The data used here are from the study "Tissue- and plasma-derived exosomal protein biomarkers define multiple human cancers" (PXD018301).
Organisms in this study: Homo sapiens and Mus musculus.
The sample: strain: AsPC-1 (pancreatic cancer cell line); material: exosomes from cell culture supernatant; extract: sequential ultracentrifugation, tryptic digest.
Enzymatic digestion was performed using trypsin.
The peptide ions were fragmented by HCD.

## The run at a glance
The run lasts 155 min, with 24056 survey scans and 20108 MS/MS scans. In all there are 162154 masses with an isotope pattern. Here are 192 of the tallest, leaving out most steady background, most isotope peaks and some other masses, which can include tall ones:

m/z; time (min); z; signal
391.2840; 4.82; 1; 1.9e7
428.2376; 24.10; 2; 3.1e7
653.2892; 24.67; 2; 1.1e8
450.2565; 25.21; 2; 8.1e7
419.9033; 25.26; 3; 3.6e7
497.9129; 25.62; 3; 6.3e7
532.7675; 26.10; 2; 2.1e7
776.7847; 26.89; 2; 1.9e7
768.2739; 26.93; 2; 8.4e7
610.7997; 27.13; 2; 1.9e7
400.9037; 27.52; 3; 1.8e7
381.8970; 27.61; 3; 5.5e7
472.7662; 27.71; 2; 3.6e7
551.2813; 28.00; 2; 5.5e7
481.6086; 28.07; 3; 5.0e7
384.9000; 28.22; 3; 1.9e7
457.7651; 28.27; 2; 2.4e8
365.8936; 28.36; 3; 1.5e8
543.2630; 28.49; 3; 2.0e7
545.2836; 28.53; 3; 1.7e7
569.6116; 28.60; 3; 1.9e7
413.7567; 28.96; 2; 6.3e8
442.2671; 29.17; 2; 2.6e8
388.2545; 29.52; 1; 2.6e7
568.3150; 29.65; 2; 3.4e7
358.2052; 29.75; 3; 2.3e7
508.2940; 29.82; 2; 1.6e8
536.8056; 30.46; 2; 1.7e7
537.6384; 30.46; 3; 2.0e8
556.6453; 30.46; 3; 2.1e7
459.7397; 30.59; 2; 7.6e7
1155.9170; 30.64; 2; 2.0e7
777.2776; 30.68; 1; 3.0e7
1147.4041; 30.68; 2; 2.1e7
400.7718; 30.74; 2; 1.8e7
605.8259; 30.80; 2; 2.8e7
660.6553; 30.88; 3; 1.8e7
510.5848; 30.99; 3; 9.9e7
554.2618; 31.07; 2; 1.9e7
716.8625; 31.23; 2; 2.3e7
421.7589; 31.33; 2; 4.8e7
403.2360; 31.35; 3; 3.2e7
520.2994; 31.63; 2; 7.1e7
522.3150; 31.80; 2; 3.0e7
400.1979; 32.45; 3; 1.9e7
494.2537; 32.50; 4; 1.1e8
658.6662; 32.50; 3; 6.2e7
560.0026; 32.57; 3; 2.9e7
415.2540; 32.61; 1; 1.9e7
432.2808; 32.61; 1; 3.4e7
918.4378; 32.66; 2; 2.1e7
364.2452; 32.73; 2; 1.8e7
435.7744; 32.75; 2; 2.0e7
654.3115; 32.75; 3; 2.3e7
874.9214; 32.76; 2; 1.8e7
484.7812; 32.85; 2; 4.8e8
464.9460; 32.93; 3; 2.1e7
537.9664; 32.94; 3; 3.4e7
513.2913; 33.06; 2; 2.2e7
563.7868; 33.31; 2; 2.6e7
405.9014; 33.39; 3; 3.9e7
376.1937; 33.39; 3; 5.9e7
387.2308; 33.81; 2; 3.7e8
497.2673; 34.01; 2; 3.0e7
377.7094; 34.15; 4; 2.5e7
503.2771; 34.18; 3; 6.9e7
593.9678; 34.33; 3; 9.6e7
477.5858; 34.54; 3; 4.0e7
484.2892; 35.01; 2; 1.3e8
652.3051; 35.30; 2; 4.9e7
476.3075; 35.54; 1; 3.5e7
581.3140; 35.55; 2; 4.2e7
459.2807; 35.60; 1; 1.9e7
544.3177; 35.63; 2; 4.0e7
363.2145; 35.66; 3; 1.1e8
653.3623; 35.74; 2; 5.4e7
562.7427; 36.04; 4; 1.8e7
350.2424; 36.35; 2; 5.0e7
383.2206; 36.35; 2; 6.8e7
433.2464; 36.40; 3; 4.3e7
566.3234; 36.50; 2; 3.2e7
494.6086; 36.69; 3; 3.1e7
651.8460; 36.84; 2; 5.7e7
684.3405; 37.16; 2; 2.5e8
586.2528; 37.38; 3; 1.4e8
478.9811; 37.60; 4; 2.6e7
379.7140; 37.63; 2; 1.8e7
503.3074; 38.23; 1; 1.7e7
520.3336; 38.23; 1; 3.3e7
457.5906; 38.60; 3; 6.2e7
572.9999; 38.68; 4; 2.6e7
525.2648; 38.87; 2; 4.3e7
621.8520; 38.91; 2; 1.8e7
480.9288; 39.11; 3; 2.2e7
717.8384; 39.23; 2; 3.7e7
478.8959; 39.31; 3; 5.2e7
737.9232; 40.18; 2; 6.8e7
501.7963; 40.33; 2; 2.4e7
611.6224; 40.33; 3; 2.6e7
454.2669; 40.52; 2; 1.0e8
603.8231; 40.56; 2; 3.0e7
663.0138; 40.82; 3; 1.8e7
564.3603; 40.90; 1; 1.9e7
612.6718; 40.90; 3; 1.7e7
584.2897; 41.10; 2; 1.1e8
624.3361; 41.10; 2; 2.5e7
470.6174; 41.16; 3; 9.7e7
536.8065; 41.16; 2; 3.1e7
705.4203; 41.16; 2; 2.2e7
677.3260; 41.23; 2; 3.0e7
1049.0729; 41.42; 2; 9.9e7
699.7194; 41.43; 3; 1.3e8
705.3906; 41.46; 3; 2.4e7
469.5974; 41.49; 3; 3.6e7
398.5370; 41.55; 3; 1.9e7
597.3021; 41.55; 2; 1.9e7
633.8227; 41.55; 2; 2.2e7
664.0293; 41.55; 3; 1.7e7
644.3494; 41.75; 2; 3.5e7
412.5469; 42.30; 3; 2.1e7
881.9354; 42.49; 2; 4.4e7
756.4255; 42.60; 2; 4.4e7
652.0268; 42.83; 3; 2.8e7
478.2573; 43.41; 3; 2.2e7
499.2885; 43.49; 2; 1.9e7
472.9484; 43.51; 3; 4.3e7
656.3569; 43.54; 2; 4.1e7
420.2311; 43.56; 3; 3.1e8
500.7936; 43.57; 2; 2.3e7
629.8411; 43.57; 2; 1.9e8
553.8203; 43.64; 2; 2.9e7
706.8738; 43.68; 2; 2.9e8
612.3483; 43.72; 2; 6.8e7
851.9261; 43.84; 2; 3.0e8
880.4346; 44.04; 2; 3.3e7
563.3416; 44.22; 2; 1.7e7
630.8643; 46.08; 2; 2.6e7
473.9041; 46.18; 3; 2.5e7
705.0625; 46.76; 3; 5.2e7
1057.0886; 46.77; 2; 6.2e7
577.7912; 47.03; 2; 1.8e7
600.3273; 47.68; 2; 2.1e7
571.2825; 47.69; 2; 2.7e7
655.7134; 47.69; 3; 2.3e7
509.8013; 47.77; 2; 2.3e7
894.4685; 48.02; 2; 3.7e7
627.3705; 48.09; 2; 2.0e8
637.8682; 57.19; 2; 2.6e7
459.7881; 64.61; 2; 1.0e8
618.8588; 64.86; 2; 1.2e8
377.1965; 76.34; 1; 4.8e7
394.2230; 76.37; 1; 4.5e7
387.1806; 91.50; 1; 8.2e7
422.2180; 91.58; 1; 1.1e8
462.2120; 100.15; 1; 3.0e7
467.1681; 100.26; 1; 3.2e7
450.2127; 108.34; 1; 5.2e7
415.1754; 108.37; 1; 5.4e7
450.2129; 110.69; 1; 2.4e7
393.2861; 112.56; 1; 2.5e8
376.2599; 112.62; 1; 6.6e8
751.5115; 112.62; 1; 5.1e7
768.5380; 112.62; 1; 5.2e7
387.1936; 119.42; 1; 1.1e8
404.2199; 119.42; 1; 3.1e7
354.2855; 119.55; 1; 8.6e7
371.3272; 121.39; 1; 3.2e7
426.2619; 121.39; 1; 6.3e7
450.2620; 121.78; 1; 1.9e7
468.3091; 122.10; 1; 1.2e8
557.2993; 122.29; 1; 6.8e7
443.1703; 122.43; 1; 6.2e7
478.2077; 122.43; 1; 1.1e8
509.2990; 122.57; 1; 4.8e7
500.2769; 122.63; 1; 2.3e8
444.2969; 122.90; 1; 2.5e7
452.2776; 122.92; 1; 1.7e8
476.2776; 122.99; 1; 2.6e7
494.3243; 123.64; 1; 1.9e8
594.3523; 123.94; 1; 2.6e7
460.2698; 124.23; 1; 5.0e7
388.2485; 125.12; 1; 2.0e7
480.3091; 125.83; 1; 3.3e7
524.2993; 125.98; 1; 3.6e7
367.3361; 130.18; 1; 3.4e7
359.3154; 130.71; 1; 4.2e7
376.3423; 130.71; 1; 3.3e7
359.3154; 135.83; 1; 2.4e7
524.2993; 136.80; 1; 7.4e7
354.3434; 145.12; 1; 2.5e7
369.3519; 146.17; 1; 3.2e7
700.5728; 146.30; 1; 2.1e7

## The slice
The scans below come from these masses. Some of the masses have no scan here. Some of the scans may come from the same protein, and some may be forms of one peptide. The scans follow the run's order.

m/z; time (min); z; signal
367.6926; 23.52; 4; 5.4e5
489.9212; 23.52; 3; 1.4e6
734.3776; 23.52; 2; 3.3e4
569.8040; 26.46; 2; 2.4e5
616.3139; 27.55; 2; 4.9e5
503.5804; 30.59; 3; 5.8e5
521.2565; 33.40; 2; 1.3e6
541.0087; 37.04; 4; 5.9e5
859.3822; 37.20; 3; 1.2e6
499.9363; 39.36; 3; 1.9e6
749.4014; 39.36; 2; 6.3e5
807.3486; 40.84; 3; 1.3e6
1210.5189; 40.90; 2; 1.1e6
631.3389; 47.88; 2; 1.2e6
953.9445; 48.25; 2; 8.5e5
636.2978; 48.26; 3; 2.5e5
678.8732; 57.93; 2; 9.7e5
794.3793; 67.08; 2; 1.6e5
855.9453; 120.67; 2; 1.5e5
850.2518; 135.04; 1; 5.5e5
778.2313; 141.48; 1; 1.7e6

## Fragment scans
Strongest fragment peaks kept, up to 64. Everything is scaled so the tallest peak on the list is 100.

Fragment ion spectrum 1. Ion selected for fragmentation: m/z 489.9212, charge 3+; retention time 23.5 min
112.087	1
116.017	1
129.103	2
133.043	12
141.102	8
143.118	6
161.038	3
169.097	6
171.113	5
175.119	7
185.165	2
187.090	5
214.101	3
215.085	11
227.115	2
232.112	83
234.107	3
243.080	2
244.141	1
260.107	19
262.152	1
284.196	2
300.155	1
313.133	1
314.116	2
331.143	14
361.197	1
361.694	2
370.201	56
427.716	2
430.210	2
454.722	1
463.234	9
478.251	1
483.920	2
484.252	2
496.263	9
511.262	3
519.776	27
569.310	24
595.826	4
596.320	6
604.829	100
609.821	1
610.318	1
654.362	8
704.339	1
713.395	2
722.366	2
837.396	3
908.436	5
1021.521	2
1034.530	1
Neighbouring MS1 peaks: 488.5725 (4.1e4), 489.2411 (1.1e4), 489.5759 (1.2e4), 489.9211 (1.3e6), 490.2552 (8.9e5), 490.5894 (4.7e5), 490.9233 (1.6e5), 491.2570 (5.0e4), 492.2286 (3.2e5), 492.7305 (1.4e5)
Annotation: y1 +R = 175.119, y2 +S = 262.152, y4 +PH = 496.263, y6 2+ +SR = 370.201, y7 2+ +D = 427.716, y8 2+ +A = 463.234, y9 2+ +I = 519.776, y10 2+ +V = 569.310, y11 2+ +A = 604.829, y12 2+ +V = 654.362, b2 +C(cam)V = 260.107, b3 +A = 331.143, b4 +V = 430.210, y2-H2O = 244.141, y4-H2O = 478.251, y6-NH3 = 722.366, y6-H2O 2+ = 361.197, y7-NH3 = 837.396, y8-NH3 = 908.436, y8-NH3 2+ = 454.722, y9-NH3 = 1021.521, y9-NH3 2+ = 511.262, y11-H2O 2+ = 595.826, b3-H2O = 313.133, b6-H2O = 596.320, a1 = 133.043, a2 = 232.112, p-H2O 3+ = 483.920, int VA-CO = 143.118, int VA = 171.113, int AVI = 284.196, int IAD = 300.155, immonium R-NH3 = 112.087, p-H2O 3+ isotope = 484.252
Putative peptide: C(cam)VAVIADSRPHSR, 99%
Source protein: 5,6-dihydroxyindole-2-carboxylic acid oxidase (Tyrp1, P07147, Mus musculus)

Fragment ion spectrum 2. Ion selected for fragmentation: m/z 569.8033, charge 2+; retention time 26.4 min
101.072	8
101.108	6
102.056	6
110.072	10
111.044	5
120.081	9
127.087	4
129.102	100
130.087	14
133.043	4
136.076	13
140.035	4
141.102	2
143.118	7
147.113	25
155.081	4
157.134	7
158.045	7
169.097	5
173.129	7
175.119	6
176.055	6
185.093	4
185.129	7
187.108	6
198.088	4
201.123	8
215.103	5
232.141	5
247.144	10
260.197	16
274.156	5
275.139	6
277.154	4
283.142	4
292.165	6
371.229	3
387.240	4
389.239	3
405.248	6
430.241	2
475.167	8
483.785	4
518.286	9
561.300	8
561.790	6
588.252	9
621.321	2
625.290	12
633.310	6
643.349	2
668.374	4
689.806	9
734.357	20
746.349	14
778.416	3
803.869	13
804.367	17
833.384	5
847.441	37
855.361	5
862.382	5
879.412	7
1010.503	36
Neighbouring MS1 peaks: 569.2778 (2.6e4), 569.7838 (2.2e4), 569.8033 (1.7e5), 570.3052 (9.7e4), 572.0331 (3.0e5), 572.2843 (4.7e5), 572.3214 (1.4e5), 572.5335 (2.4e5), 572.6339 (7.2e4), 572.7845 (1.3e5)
Annotation: y1 +K = 147.113, y4 +LEE = 518.286, y5 +D = 633.310, y6 +T = 734.357, y7 +L = 847.441, y8 +Y = 1010.503, b2 +KY = 292.165, b3 +L = 405.248, b5 +TD = 621.321, y1-H2O = 129.102, y1-NH3 = 130.087, b2-H2O = 274.156, b2-NH3 = 275.139, b3-H2O = 387.240, a1 = 101.108, immonium E = 102.056, immonium Y = 136.076
Putative peptide: KYLTDLEEK, 70% / KLYTDLEEK, 5%

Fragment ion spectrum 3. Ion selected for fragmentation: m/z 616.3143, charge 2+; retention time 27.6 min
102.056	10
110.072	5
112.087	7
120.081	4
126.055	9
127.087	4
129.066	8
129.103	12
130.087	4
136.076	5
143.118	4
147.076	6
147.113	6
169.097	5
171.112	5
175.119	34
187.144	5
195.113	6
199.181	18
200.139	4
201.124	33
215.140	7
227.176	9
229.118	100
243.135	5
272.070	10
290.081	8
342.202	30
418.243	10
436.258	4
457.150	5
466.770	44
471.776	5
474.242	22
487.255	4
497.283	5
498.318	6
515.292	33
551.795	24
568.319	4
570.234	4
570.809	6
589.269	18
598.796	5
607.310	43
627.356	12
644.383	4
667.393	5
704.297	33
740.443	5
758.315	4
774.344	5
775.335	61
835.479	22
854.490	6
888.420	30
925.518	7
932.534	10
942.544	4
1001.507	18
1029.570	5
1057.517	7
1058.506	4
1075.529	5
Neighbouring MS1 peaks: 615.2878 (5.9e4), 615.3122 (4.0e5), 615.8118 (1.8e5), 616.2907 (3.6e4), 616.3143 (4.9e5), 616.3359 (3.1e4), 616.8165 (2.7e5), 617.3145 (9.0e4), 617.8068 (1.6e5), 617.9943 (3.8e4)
Annotation: y1 +R = 175.119, y5 = 644.383, y7 2+ +NI = 436.258, y8 +A = 942.544, y8 2+ = 471.776, y9 2+ +C(cam) = 551.795, b2 +EC(cam) = 290.081, b9 = 1057.517, y4-NH3 = 498.318, y5-NH3 = 627.356, y6-NH3 = 740.443, y7-NH3 = 854.490, y8-NH3 = 925.518, b2-H2O = 272.070, b4-H2O = 457.150, b5-H2O = 570.234, a1 = 102.056, p-H2O 2+ = 607.310, immonium R-NH3 = 112.087
Putative peptide: EC(cam)ANIEALRR, 99%
Source protein: 5,6-dihydroxyindole-2-carboxylic acid oxidase (Tyrp1, P07147, Mus musculus)

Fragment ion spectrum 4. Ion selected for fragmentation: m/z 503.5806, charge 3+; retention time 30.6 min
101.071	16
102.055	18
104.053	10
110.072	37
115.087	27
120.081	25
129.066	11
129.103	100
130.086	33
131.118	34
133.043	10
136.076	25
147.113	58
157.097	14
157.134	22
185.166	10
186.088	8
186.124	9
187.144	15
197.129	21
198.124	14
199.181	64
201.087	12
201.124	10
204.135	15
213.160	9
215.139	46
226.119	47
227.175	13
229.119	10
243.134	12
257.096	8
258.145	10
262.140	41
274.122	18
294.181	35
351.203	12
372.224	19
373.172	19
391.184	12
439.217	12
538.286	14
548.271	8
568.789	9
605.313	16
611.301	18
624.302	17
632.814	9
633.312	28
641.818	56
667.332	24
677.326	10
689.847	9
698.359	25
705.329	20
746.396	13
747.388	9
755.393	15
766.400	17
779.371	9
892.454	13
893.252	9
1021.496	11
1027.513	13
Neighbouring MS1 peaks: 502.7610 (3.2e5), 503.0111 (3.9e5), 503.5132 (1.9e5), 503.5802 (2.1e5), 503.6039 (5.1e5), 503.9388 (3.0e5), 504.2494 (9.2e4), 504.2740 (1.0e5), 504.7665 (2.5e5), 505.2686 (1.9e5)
Annotation: y1 +K = 147.113, y2 +F = 294.181, y9 2+ = 548.271, y13 2+ = 705.329, b2 +VG = 157.097, y1-NH3 = 130.086, a2 = 129.103, a3 = 186.124, int GGA = 186.088, immonium E = 102.055, immonium F = 120.081
Putative peptide: VGGAEGTK(cam)LDDDFK, 10% / VGGAEGTKLDDD(cam)FK, 10% / VGGAEGTKLDD(cam)DFK, 10% / VGGAEGTKLD(cam)DDFK, 10%
Source protein: Endophilin-A2 (Sh3gl1, Q62419, Mus musculus) (or a close relative), if the peptide is right

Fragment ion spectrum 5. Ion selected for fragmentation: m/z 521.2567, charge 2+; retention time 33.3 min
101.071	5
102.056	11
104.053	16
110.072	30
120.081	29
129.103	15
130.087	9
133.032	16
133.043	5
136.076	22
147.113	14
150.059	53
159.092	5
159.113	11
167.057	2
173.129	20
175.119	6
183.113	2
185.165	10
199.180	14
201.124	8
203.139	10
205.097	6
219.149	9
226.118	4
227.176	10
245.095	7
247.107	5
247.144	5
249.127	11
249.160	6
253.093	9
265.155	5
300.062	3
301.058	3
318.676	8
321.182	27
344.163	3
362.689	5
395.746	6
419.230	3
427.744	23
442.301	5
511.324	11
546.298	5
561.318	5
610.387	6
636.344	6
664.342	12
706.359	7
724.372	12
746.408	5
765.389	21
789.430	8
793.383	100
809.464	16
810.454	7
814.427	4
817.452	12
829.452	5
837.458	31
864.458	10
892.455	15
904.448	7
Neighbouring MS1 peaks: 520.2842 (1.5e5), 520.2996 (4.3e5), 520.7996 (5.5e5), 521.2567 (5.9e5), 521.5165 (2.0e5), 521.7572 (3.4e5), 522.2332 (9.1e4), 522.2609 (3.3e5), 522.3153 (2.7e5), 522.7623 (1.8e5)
Annotation: y1 +M = 150.059, y2 +V = 249.127, b2 +SI = 201.124, b6 = 664.342, b7 +E = 793.383, b8 +V = 892.455, b2-H2O = 183.113, a2 = 173.129, a6 = 636.344, a7 = 765.389, a8 = 864.458, immonium E = 102.056, immonium M = 104.053, immonium Y = 136.076
Putative peptide: SIRSGYEVM, 95%
Source protein: CD63 antigen (CD63, P08962, Homo sapiens)

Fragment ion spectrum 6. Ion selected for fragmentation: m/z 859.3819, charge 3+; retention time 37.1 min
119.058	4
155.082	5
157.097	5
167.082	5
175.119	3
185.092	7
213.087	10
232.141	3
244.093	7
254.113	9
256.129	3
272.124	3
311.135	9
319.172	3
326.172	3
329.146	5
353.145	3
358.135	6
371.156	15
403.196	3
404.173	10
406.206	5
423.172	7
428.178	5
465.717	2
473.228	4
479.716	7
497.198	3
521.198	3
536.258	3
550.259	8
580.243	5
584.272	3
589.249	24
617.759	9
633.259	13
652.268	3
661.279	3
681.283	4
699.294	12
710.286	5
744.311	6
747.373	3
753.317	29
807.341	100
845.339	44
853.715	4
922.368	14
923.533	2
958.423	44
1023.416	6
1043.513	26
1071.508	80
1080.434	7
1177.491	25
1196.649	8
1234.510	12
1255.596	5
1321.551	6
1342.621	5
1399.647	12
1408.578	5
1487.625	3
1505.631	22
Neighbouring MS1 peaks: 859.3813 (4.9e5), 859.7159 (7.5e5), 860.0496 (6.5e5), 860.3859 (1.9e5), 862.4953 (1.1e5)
Annotation: y1 +R = 175.119, y2 +G = 232.141, y3 +S = 319.172, y4 +S = 406.206, y6 +GS = 550.259, y7 +C(cam) = 710.286, y8 +P = 807.341, y8 2+ = 404.173, y9 +D = 922.368, y10 +T = 1023.416, y11 +G = 1080.434, y12 +P = 1177.491, y12 2+ = 589.249, y13 +G = 1234.510, y13 2+ = 617.759, y14 +S = 1321.551, y14 2+ = 661.279, y15 +S = 1408.578, y16 +P = 1505.631, y16 2+ = 753.317, b4 = 473.228, b5 +C(cam) = 633.259, b7 +PD = 845.339, b7 2+ = 423.172, b8 +L = 958.423, b8 2+ = 479.716, b9 +L = 1071.508, b9 2+ = 536.258, b11 +PS = 1255.596, b12 +S = 1342.621, b13 +G = 1399.647, y12-H2O 2+ = 580.243, y14-H2O 2+ = 652.268, y16-H2O = 1487.625, y16-H2O 2+ = 744.311, a9 = 1043.513, int GP = 155.082, int GV = 157.097, int PS-H2O = 167.082, int PS = 185.092, int PD = 213.087, int PSS-H2O = 254.113, int PGT = 256.129, int PSS = 272.124, int PDL = 326.172, int PSSG = 329.146, int PGTD = 371.156
Putative peptide: RGVC(cam)C(cam)PDLLPSSGPGTDPC(cam)GSSSGR, 99%
Source protein: 5,6-dihydroxyindole-2-carboxylic acid oxidase (Tyrp1, P07147, Mus musculus)

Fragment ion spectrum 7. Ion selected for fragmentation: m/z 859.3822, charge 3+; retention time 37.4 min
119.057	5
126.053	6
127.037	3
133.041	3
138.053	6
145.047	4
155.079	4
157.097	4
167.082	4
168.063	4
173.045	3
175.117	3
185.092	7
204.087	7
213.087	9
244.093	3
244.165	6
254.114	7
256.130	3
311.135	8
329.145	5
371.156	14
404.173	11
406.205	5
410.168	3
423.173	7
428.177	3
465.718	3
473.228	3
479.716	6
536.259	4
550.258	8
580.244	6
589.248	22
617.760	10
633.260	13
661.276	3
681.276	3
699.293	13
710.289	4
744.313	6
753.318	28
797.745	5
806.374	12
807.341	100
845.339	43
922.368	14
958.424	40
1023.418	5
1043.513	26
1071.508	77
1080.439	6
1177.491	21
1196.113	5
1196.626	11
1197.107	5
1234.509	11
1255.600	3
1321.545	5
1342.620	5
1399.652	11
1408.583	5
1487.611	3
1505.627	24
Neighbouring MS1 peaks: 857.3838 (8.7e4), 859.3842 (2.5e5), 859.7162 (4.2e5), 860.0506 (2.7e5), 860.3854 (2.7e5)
Same precursor as scan 6 and at about the same time. The peaks in common include scan 6's y12 2+, y13, y13 2+, y14, y14 2+, y15, y16 and y16 2+.
Annotation: y1 +R = 175.117, y4 +SSG = 406.205, y6 +GS = 550.258, y7 +C(cam) = 710.289, y8 +P = 807.341, y8 2+ = 404.173, y9 +D = 922.368, y10 +T = 1023.418, y11 +G = 1080.439, y12 +P = 1177.491, y12 2+ = 589.248, y13 +G = 1234.509, y13 2+ = 617.760, y14 +S = 1321.545, y14 2+ = 661.276, y15 +S = 1408.583, y16 +P = 1505.627, y16 2+ = 753.318, b4 = 473.228, b5 +C(cam) = 633.260, b7 +PD = 845.339, b7 2+ = 423.173, b8 +L = 958.424, b8 2+ = 479.716, b9 +L = 1071.508, b9 2+ = 536.259, b11 +PS = 1255.600, b12 +S = 1342.620, b13 +G = 1399.652, y12-H2O 2+ = 580.244, y16-H2O = 1487.611, y16-H2O 2+ = 744.313, a9 = 1043.513, int GV = 157.097, int PS-H2O = 167.082, int PS = 185.092, int PD = 213.087, int PGT = 256.130, int PSSG = 329.145, int PGTD = 371.156
Putative peptide: RGVC(cam)C(cam)PDLLPSSGPGTDPC(cam)GSSSGR, 99%
Source protein: 5,6-dihydroxyindole-2-carboxylic acid oxidase (Tyrp1, P07147, Mus musculus)

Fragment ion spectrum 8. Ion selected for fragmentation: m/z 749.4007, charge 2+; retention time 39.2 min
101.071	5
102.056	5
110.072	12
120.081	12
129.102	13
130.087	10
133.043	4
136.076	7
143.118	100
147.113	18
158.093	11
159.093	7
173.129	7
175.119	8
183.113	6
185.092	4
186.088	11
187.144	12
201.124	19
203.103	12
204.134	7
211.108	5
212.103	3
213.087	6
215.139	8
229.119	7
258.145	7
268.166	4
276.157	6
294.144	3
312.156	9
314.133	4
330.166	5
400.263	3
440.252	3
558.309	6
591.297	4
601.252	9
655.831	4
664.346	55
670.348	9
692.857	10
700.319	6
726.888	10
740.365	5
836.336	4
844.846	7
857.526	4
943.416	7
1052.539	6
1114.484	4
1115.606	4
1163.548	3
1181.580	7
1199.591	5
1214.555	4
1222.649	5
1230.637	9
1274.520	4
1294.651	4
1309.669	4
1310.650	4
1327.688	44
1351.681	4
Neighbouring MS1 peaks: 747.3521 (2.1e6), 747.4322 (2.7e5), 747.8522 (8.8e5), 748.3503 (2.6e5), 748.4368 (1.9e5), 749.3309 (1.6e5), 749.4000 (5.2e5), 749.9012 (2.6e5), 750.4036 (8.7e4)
Annotation: y1 +K = 147.113, y2 +E = 276.157, y7 = 857.526, y9 +EE = 1115.606, y9 2+ = 558.309, y10 +D = 1230.637, y11 +P = 1327.688, y11 2+ = 664.346, b2 +(cam)-IP = 268.166, b10 = 1222.649, b11 +E = 1351.681, y1-H2O = 129.102, y1-NH3 = 130.087, y2-H2O = 258.145, y11-H2O = 1309.669, y11-NH3 = 1310.650, y11-NH3 2+ = 655.831, a1 = 143.118, int PD-CO = 185.092, int PD = 213.087, int PDEELR = 740.365, immonium Q = 101.071, immonium E = 102.056
Putative peptide: (cam)-IPDEELRQALEK, 85%
Source protein: Endophilin-A2 (Sh3gl1, Q62419, Mus musculus) (or a close relative)

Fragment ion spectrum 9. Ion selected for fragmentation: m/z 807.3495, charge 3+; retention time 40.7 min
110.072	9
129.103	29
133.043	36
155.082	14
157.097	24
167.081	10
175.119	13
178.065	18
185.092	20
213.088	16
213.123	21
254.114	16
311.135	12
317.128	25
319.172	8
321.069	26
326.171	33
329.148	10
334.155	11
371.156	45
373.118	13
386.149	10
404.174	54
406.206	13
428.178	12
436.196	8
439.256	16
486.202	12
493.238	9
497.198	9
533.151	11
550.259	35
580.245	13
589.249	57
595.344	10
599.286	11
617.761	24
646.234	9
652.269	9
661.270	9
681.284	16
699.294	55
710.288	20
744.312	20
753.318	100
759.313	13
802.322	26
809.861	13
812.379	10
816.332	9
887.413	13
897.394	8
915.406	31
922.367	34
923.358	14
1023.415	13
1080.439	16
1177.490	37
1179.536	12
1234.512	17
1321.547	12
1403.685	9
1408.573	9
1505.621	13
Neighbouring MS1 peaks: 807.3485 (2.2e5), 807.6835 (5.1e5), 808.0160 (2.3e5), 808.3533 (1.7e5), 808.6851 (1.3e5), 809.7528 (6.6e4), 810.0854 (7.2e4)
Compared with scan 6, this peptide measures about 156.10 Da lighter. Recurring here: that scan's y12 2+, y13, y13 2+, y14, y14 2+, y15, y16 and y16 2+. Moved by the same mass: that scan's b4 to 317.128 (b3 here), b8 to 802.322 (b7 here), b9 to 915.406 (b8 here).
Annotation: y1 +R = 175.119, y3 +SG = 319.172, y4 +S = 406.206, y5 +S = 493.238, y6 +G = 550.259, y7 +C(cam) = 710.288, y8 2+ +P = 404.174, y9 +D = 922.367, y10 +T = 1023.415, y11 +G = 1080.439, y12 +P = 1177.490, y12 2+ = 589.249, y13 +G = 1234.512, y13 2+ = 617.761, y14 +S = 1321.547, y14 2+ = 661.270, y15 +S = 1408.573, y16 +P = 1505.621, y16 2+ = 753.318, y17 2+ +L = 809.861, b2 +GV = 157.097, b3 +C(cam) = 317.128, b7 = 802.322, b8 +L = 915.406, y12-H2O 2+ = 580.245, y14-H2O 2+ = 652.269, y16-H2O 2+ = 744.312, b8-H2O = 897.394, a2 = 129.103, a8 = 887.413, int GP = 155.082, int PS-H2O = 167.081, int PS = 185.092, int PD = 213.088, int C(cam)C(cam) = 321.069, int PDL = 326.171, int PSSG = 329.148, int PGTD = 371.156, int C(cam)PD = 373.118, int PDLL = 439.256, int C(cam)PDL = 486.202, int C(cam)C(cam)PD = 533.151, immonium C(cam) = 133.043
Putative peptide: GVC(cam)C(cam)PDLLPSSGPGTDPC(cam)GSSSGR, 99%
Source protein: 5,6-dihydroxyindole-2-carboxylic acid oxidase (Tyrp1, P07147, Mus musculus)

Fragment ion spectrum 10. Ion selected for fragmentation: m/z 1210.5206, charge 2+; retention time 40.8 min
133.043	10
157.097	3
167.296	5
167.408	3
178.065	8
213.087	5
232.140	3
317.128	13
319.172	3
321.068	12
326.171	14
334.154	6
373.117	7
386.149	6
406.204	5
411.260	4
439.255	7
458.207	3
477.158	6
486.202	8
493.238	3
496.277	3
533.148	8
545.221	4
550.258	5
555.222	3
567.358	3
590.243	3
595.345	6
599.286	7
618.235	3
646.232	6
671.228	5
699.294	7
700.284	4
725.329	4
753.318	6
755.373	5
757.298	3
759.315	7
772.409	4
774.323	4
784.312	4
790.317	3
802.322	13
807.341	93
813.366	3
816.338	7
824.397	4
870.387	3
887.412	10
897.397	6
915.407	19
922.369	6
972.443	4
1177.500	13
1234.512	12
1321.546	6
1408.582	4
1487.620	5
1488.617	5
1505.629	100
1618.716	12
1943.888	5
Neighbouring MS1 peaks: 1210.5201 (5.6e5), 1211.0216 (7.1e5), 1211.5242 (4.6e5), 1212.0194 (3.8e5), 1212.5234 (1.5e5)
Same neutral mass as scan 9, at another charge and at about the same time. Recurring here: that scan's y6, y9, y12, y13, y14, y15, y16 and y16 2+.
Annotation: y2 +GR = 232.140, y3 +S = 319.172, y4 +S = 406.204, y5 +S = 493.238, y6 +G = 550.258, y8 +PC(cam) = 807.341, y9 +D = 922.369, y12 +PGT = 1177.500, y13 +G = 1234.512, y14 +S = 1321.546, y15 +S = 1408.582, y16 +P = 1505.629, y16 2+ = 753.318, y17 +L = 1618.716, y20 +PDL = 1943.888, y20 2+ = 972.443, b2 +GV = 157.097, b3 +C(cam) = 317.128, b4 +C(cam) = 477.158, b7 +PDL = 802.322, b8 +L = 915.407, y8-NH3 = 790.317, y16-H2O = 1487.620, b6-H2O = 671.228, b7-H2O = 784.312, b8-H2O = 897.397, a7 = 774.323, a8 = 887.412, int PD = 213.087, int C(cam)C(cam) = 321.068, int PDL = 326.171, int C(cam)PD = 373.117, int LLPS = 411.260, int PDLL = 439.255, int C(cam)PDL = 486.202, int C(cam)C(cam)PD = 533.148, immonium C(cam) = 133.043, y16-H2O isotope = 1488.617
Putative peptide: GVC(cam)C(cam)PDLLPSSGPGTDPC(cam)GSSSGR, 99%
Source protein: 5,6-dihydroxyindole-2-carboxylic acid oxidase (Tyrp1, P07147, Mus musculus)

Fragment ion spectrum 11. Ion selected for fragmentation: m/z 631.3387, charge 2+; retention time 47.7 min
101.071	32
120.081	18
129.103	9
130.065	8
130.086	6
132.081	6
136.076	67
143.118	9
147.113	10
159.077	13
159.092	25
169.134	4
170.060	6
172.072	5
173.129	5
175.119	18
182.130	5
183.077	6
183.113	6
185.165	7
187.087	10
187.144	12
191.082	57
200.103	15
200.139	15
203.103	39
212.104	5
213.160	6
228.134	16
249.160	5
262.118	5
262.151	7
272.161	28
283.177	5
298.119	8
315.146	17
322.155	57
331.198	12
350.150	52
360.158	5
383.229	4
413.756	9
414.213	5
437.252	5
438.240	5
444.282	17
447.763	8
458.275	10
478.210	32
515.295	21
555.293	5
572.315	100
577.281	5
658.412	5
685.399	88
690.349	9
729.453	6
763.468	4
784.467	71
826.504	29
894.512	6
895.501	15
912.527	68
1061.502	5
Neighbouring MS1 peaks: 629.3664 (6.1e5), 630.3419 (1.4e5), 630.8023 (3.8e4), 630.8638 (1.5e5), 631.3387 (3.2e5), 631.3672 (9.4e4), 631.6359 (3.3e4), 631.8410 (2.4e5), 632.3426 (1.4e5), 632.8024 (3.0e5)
Annotation: y1 +R = 175.119, y2 +S = 262.151, y4 +PV = 458.275, y5 +G = 515.295, y6 +G = 572.315, y7 +L = 685.399, y8 +V = 784.467, y9 +Q = 912.527, b2 +YW = 350.150, b3 +Q = 478.210, b4 +V = 577.281, y6-NH3 = 555.293, y9-H2O = 894.512, y9-NH3 = 895.501, y9-H2O 2+ = 447.763, a2 = 322.155, int VL-CO = 185.165, int QV-CO = 200.139, int GGP = 212.104, int VL = 213.160, int QV = 228.134, int WQ = 315.146, int WQV = 414.213, immonium Q = 101.071, immonium Y = 136.076, immonium W = 159.092
Putative peptide: YWQVLGGPVSR, 99%
Source protein: Melanocyte protein PMEL (Pmel, Q60696, Mus musculus)
Probably mixed in: SALYPALTPSIK (2+), giving y1 = 147.113, b2 = 159.077, b3 = 272.161, y4 = 444.282, y6 = 658.412, y7 = 729.453, y8 = 826.504

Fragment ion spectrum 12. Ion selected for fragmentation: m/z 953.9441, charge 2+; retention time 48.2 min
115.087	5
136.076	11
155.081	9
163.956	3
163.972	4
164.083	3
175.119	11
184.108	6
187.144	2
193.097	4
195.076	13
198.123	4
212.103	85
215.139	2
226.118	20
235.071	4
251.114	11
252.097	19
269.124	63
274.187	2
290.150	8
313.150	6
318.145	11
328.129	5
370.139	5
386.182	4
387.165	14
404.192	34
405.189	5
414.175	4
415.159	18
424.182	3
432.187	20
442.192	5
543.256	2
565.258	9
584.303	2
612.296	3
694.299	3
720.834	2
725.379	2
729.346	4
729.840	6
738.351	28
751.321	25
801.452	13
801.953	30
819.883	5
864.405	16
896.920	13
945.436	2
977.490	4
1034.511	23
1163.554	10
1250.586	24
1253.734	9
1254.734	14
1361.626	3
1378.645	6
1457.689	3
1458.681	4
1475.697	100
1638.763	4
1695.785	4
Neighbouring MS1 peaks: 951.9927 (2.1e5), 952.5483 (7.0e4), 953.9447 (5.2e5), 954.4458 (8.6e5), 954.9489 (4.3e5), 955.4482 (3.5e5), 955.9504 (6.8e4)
Annotation: y1 +R = 175.119, y2 +V = 274.187, y4 +C(cam)M = 565.258, y5 +E = 694.299, y6 +G = 751.321, y7 +L = 864.405, y8 +L = 977.490, y9 +G = 1034.511, y10 +E = 1163.554, y11 +S = 1250.586, y12 +Q = 1378.645, y13 +P = 1475.697, y13 2+ = 738.351, y14 +Y = 1638.763, y14 2+ = 819.883, y15 +G = 1695.785, y16 2+ +P = 896.920, b2 +NP = 212.103, b3 +G = 269.124, b4 +Y = 432.187, y12-NH3 = 1361.626, y13-H2O = 1457.689, y13-NH3 = 1458.681, y13-H2O 2+ = 729.346, y13-NH3 2+ = 729.840, b2-NH3 = 195.076, b3-H2O = 251.114, b3-NH3 = 252.097, b4-H2O = 414.175, b4-NH3 = 415.159, a2 = 184.108, a4 = 404.192, p-NH3 2+ = 945.436, int PG = 155.081, int PQ-CO = 198.123, int PQ = 226.118, int PQS = 313.150, int PGY = 318.145, int PQSE = 442.192, int PGYPQ = 543.256, int PQSEGL = 612.296, immonium Y = 136.076
Putative peptide: NPGYPQSEGLLGEC(cam)MVR, 99%
Source protein: Endophilin-A2 (Sh3gl1, Q62419, Mus musculus)

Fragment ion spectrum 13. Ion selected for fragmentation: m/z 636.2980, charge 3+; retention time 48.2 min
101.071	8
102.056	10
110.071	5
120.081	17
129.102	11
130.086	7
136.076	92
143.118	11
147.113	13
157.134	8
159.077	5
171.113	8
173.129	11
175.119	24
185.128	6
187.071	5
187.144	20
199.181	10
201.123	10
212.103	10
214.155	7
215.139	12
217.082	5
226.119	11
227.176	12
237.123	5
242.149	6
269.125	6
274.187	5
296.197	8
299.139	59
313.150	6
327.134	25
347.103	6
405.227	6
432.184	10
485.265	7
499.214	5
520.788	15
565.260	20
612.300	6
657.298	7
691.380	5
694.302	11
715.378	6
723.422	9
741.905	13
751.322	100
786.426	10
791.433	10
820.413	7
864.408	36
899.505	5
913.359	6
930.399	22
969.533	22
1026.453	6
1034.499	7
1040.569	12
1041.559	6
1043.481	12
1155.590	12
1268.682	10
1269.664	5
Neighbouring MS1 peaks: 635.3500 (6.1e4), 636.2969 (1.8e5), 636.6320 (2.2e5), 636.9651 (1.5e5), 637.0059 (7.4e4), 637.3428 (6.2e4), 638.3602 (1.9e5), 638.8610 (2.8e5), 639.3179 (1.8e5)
Same neutral mass as scan 12, in a different charge state and at about the same time. Shared peaks include that scan's b4, y1, y2, y4, y5, y6, y7 and y9.
Annotation: y1 +R = 175.119, y2 +V = 274.187, y3 +M = 405.227, y4 +C(cam) = 565.260, y5 +E = 694.302, y6 +G = 751.322, y7 +L = 864.408, y9 +GL = 1034.499, b2 +NP = 212.103, b3 +G = 269.125, b4 +Y = 432.184, b6 +PQ = 657.298, b9 +SEG = 930.399, b10 +L = 1043.481, b9-NH3 = 913.359, b10-NH3 = 1026.453, int GL-CO = 143.118, int EG-CO = 159.077, int GL = 171.113, int EG = 187.071, int LL-CO = 199.181, int SE = 217.082, int PQ = 226.119, int LL = 227.176, int PQS = 313.150, int GEC(cam) = 347.103, int PQSEG = 499.214, int PQSEGL = 612.300, immonium Q = 101.071, immonium E = 102.056, immonium Y = 136.076
Putative peptide: NPGYPQSEGLLGEC(cam)MVR, 99%
Source protein: Endophilin-A2 (Sh3gl1, Q62419, Mus musculus)
Probably mixed in: YYVTIIDAPGHRDFIK (3+), giving y1 = 147.113, b2 = 327.134, y8 = 969.533, y9 = 1040.569, y10 = 1155.590, y11 = 1268.682

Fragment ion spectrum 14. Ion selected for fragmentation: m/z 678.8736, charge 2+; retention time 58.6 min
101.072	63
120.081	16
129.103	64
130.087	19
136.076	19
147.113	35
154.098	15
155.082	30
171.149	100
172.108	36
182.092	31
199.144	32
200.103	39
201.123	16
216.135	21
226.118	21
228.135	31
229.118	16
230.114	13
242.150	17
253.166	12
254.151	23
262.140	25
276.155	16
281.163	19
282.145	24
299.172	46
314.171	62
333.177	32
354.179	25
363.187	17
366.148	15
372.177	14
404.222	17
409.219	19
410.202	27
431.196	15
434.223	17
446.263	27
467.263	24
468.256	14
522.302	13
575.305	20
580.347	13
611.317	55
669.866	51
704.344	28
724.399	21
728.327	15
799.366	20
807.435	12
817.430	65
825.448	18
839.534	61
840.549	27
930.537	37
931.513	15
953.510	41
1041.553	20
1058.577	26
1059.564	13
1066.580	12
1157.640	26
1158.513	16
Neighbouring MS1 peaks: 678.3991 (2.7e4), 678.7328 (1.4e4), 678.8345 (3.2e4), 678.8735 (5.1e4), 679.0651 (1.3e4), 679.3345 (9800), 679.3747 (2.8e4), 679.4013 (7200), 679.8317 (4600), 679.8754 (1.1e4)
Annotation: y1 +K = 147.113, y2 +D = 262.140, y3 +A = 333.177, y4 +L = 446.263, y5 +E = 575.305, y6 +E = 704.344, y7 +L = 817.430, y7 2+ = 409.219, y9 +QI = 1058.577, y10 +V = 1157.640, b2 +QA = 200.103, b3 +V = 299.172, y1-H2O = 129.103, y1-NH3 = 130.087, y9-NH3 = 1041.553, b2-H2O = 182.092, b3-H2O = 281.163, b3-NH3 = 282.145, b4-NH3 = 410.202, b5-H2O = 522.302, a1 = 101.072, a2 = 172.108, p-H2O 2+ = 669.866, int LEE = 372.177
Putative peptide: QAVQILEELADK, 99%
Source protein: Endophilin-A2 (Sh3gl1, Q62419, Mus musculus)
Probably mixed in: VVDLMAYMASKE (2+), giving b2 = 199.144, y2 = 276.155, b3 = 314.171, y3 = 363.187, y4 = 434.223, y6 = 728.327, y7 = 799.366, y10 = 1158.513

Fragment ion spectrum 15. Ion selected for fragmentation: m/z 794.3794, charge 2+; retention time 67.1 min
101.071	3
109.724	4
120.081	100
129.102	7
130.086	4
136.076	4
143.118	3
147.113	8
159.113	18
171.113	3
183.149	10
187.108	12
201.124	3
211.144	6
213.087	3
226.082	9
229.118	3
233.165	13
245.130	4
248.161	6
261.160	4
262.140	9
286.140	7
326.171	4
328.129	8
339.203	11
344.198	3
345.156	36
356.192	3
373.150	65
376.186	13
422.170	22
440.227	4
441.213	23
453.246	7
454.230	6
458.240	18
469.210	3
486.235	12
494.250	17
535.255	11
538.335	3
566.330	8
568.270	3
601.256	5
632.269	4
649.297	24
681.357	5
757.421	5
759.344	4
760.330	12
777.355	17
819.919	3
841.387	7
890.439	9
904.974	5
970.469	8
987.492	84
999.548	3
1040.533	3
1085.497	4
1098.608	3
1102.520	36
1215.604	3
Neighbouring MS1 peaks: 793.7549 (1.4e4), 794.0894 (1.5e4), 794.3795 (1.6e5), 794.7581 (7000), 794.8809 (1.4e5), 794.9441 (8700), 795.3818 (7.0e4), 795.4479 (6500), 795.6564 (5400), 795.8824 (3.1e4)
Annotation: y1 +K = 147.113, y2 +D = 262.140, y3 +C(cam) = 422.170, y4 +L = 535.255, y5 +N = 649.297, y6 +Q = 777.355, y7 +L = 890.439, y8 +P = 987.492, y8 2+ = 494.250, y9 +D = 1102.520, y10 +I = 1215.604, b2 +(pyro)-QN = 226.082, b3 +F = 373.150, b4 +I = 486.235, b5 +D = 601.256, y1-H2O = 129.102, y1-NH3 = 130.086, y5-NH3 = 632.269, y6-H2O = 759.344, y6-NH3 = 760.330, y8-NH3 = 970.469, y9-NH3 = 1085.497, b4-NH3 = 469.210, a3 = 345.156, a4 = 458.240, int PL-CO = 183.149, int ID-CO = 201.124, int PL = 211.144, int DP = 213.087, int ID = 229.118, int FI-CO = 233.165, int FI = 261.160, int IDP = 326.171, int PLQ = 339.203, int LQN = 356.192, int FID = 376.186, int PLQN = 453.246, int DPLQ = 454.230, int PLQNL = 566.330, immonium Q = 101.071, immonium F = 120.081
Putative peptide: (pyro)-QNFIDPLQNLC(cam)DK, 99%
Source protein: Endophilin-A2 (Sh3gl1, Q62419, Mus musculus)

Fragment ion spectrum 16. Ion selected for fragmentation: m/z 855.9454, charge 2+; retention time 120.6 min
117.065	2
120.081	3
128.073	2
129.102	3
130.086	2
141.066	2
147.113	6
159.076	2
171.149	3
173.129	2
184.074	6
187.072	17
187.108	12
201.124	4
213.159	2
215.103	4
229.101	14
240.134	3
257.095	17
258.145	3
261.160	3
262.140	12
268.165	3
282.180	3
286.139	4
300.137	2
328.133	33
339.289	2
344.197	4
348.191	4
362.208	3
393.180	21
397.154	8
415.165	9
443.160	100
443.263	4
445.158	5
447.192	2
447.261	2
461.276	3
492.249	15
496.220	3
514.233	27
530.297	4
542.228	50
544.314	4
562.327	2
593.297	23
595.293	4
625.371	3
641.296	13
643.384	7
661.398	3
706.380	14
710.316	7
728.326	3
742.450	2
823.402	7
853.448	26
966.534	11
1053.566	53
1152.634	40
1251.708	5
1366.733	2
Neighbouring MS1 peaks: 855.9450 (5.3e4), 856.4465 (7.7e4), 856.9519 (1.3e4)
Annotation: y1 +K = 147.113, y2 +D = 262.140, y3 +M = 393.180, y4 +V = 492.249, y5 +T = 593.297, y6 +I = 706.380, y7 +F = 853.448, y8 +L = 966.534, y9 +S = 1053.566, y10 +V = 1152.634, y11 +V = 1251.708, y12 +D = 1366.733, y1-H2O = 129.102, y1-NH3 = 130.086, int ADV = 286.139, int FIT-H2O = 344.197, int SLF = 348.191, int FIT = 362.208, int TVMD = 447.192, int VSLF = 447.261, int SLFI = 461.276, immonium F = 120.081
Putative peptide: C(cam)IADVVSLFITVMDK, 99%
Source protein: Vacuolar protein sorting-associated protein 28 homolog (VPS28, Q9UK41, Homo sapiens)

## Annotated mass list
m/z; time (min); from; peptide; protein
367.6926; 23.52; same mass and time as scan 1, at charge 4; C(cam)VAVIADSRPHSR; Tyrp1
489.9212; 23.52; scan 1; C(cam)VAVIADSRPHSR; Tyrp1
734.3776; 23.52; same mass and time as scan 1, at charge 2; C(cam)VAVIADSRPHSR; Tyrp1
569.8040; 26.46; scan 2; KYLTDLEEK (uncertain); -
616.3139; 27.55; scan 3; EC(cam)ANIEALRR; Tyrp1
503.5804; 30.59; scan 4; VGGAEGTK(cam)LDDDFK (only a guess); Sh3gl1 (or a close relative), if the peptide is right
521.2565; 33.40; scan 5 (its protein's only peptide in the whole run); SIRSGYEVM; CD63 (rests on one peptide)
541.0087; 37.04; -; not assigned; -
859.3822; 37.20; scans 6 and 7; RGVC(cam)C(cam)PDLLPSSGPGTDPC(cam)GSSSGR; Tyrp1
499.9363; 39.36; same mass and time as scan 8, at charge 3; (cam)-IPDEELRQALEK; Sh3gl1 (or a close relative)
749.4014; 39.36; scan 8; (cam)-IPDEELRQALEK; Sh3gl1 (or a close relative)
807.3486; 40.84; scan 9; GVC(cam)C(cam)PDLLPSSGPGTDPC(cam)GSSSGR; Tyrp1
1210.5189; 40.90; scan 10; GVC(cam)C(cam)PDLLPSSGPGTDPC(cam)GSSSGR; Tyrp1
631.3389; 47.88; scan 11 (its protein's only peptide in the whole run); YWQVLGGPVSR; Pmel (rests on one peptide)
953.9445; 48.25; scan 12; NPGYPQSEGLLGEC(cam)MVR; Sh3gl1
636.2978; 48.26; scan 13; NPGYPQSEGLLGEC(cam)MVR; Sh3gl1
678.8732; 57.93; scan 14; QAVQILEELADK; Sh3gl1
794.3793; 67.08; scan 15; (pyro)-QNFIDPLQNLC(cam)DK; Sh3gl1
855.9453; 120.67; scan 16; C(cam)IADVVSLFITVMDK; VPS28
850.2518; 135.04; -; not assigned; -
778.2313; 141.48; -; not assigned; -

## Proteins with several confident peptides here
- Scans 1, 3, 6, 7, 9 and 10: 4 peptides of 5,6-dihydroxyindole-2-carboxylic acid oxidase (Tyrp1, P07147, Mus musculus). These scans cover residues 29-62 and 65-77 of its 537 residues.
- Scans 8, 12, 13, 14 and 15: 4 peptides of Endophilin-A2 (Sh3gl1, Q62419, Mus musculus). These scans cover residues 83-99, 137-149, 178-189 and 228-239 of its 368 residues. 1 of the peptides could also come from a close relative. Scan 4 may belong here too.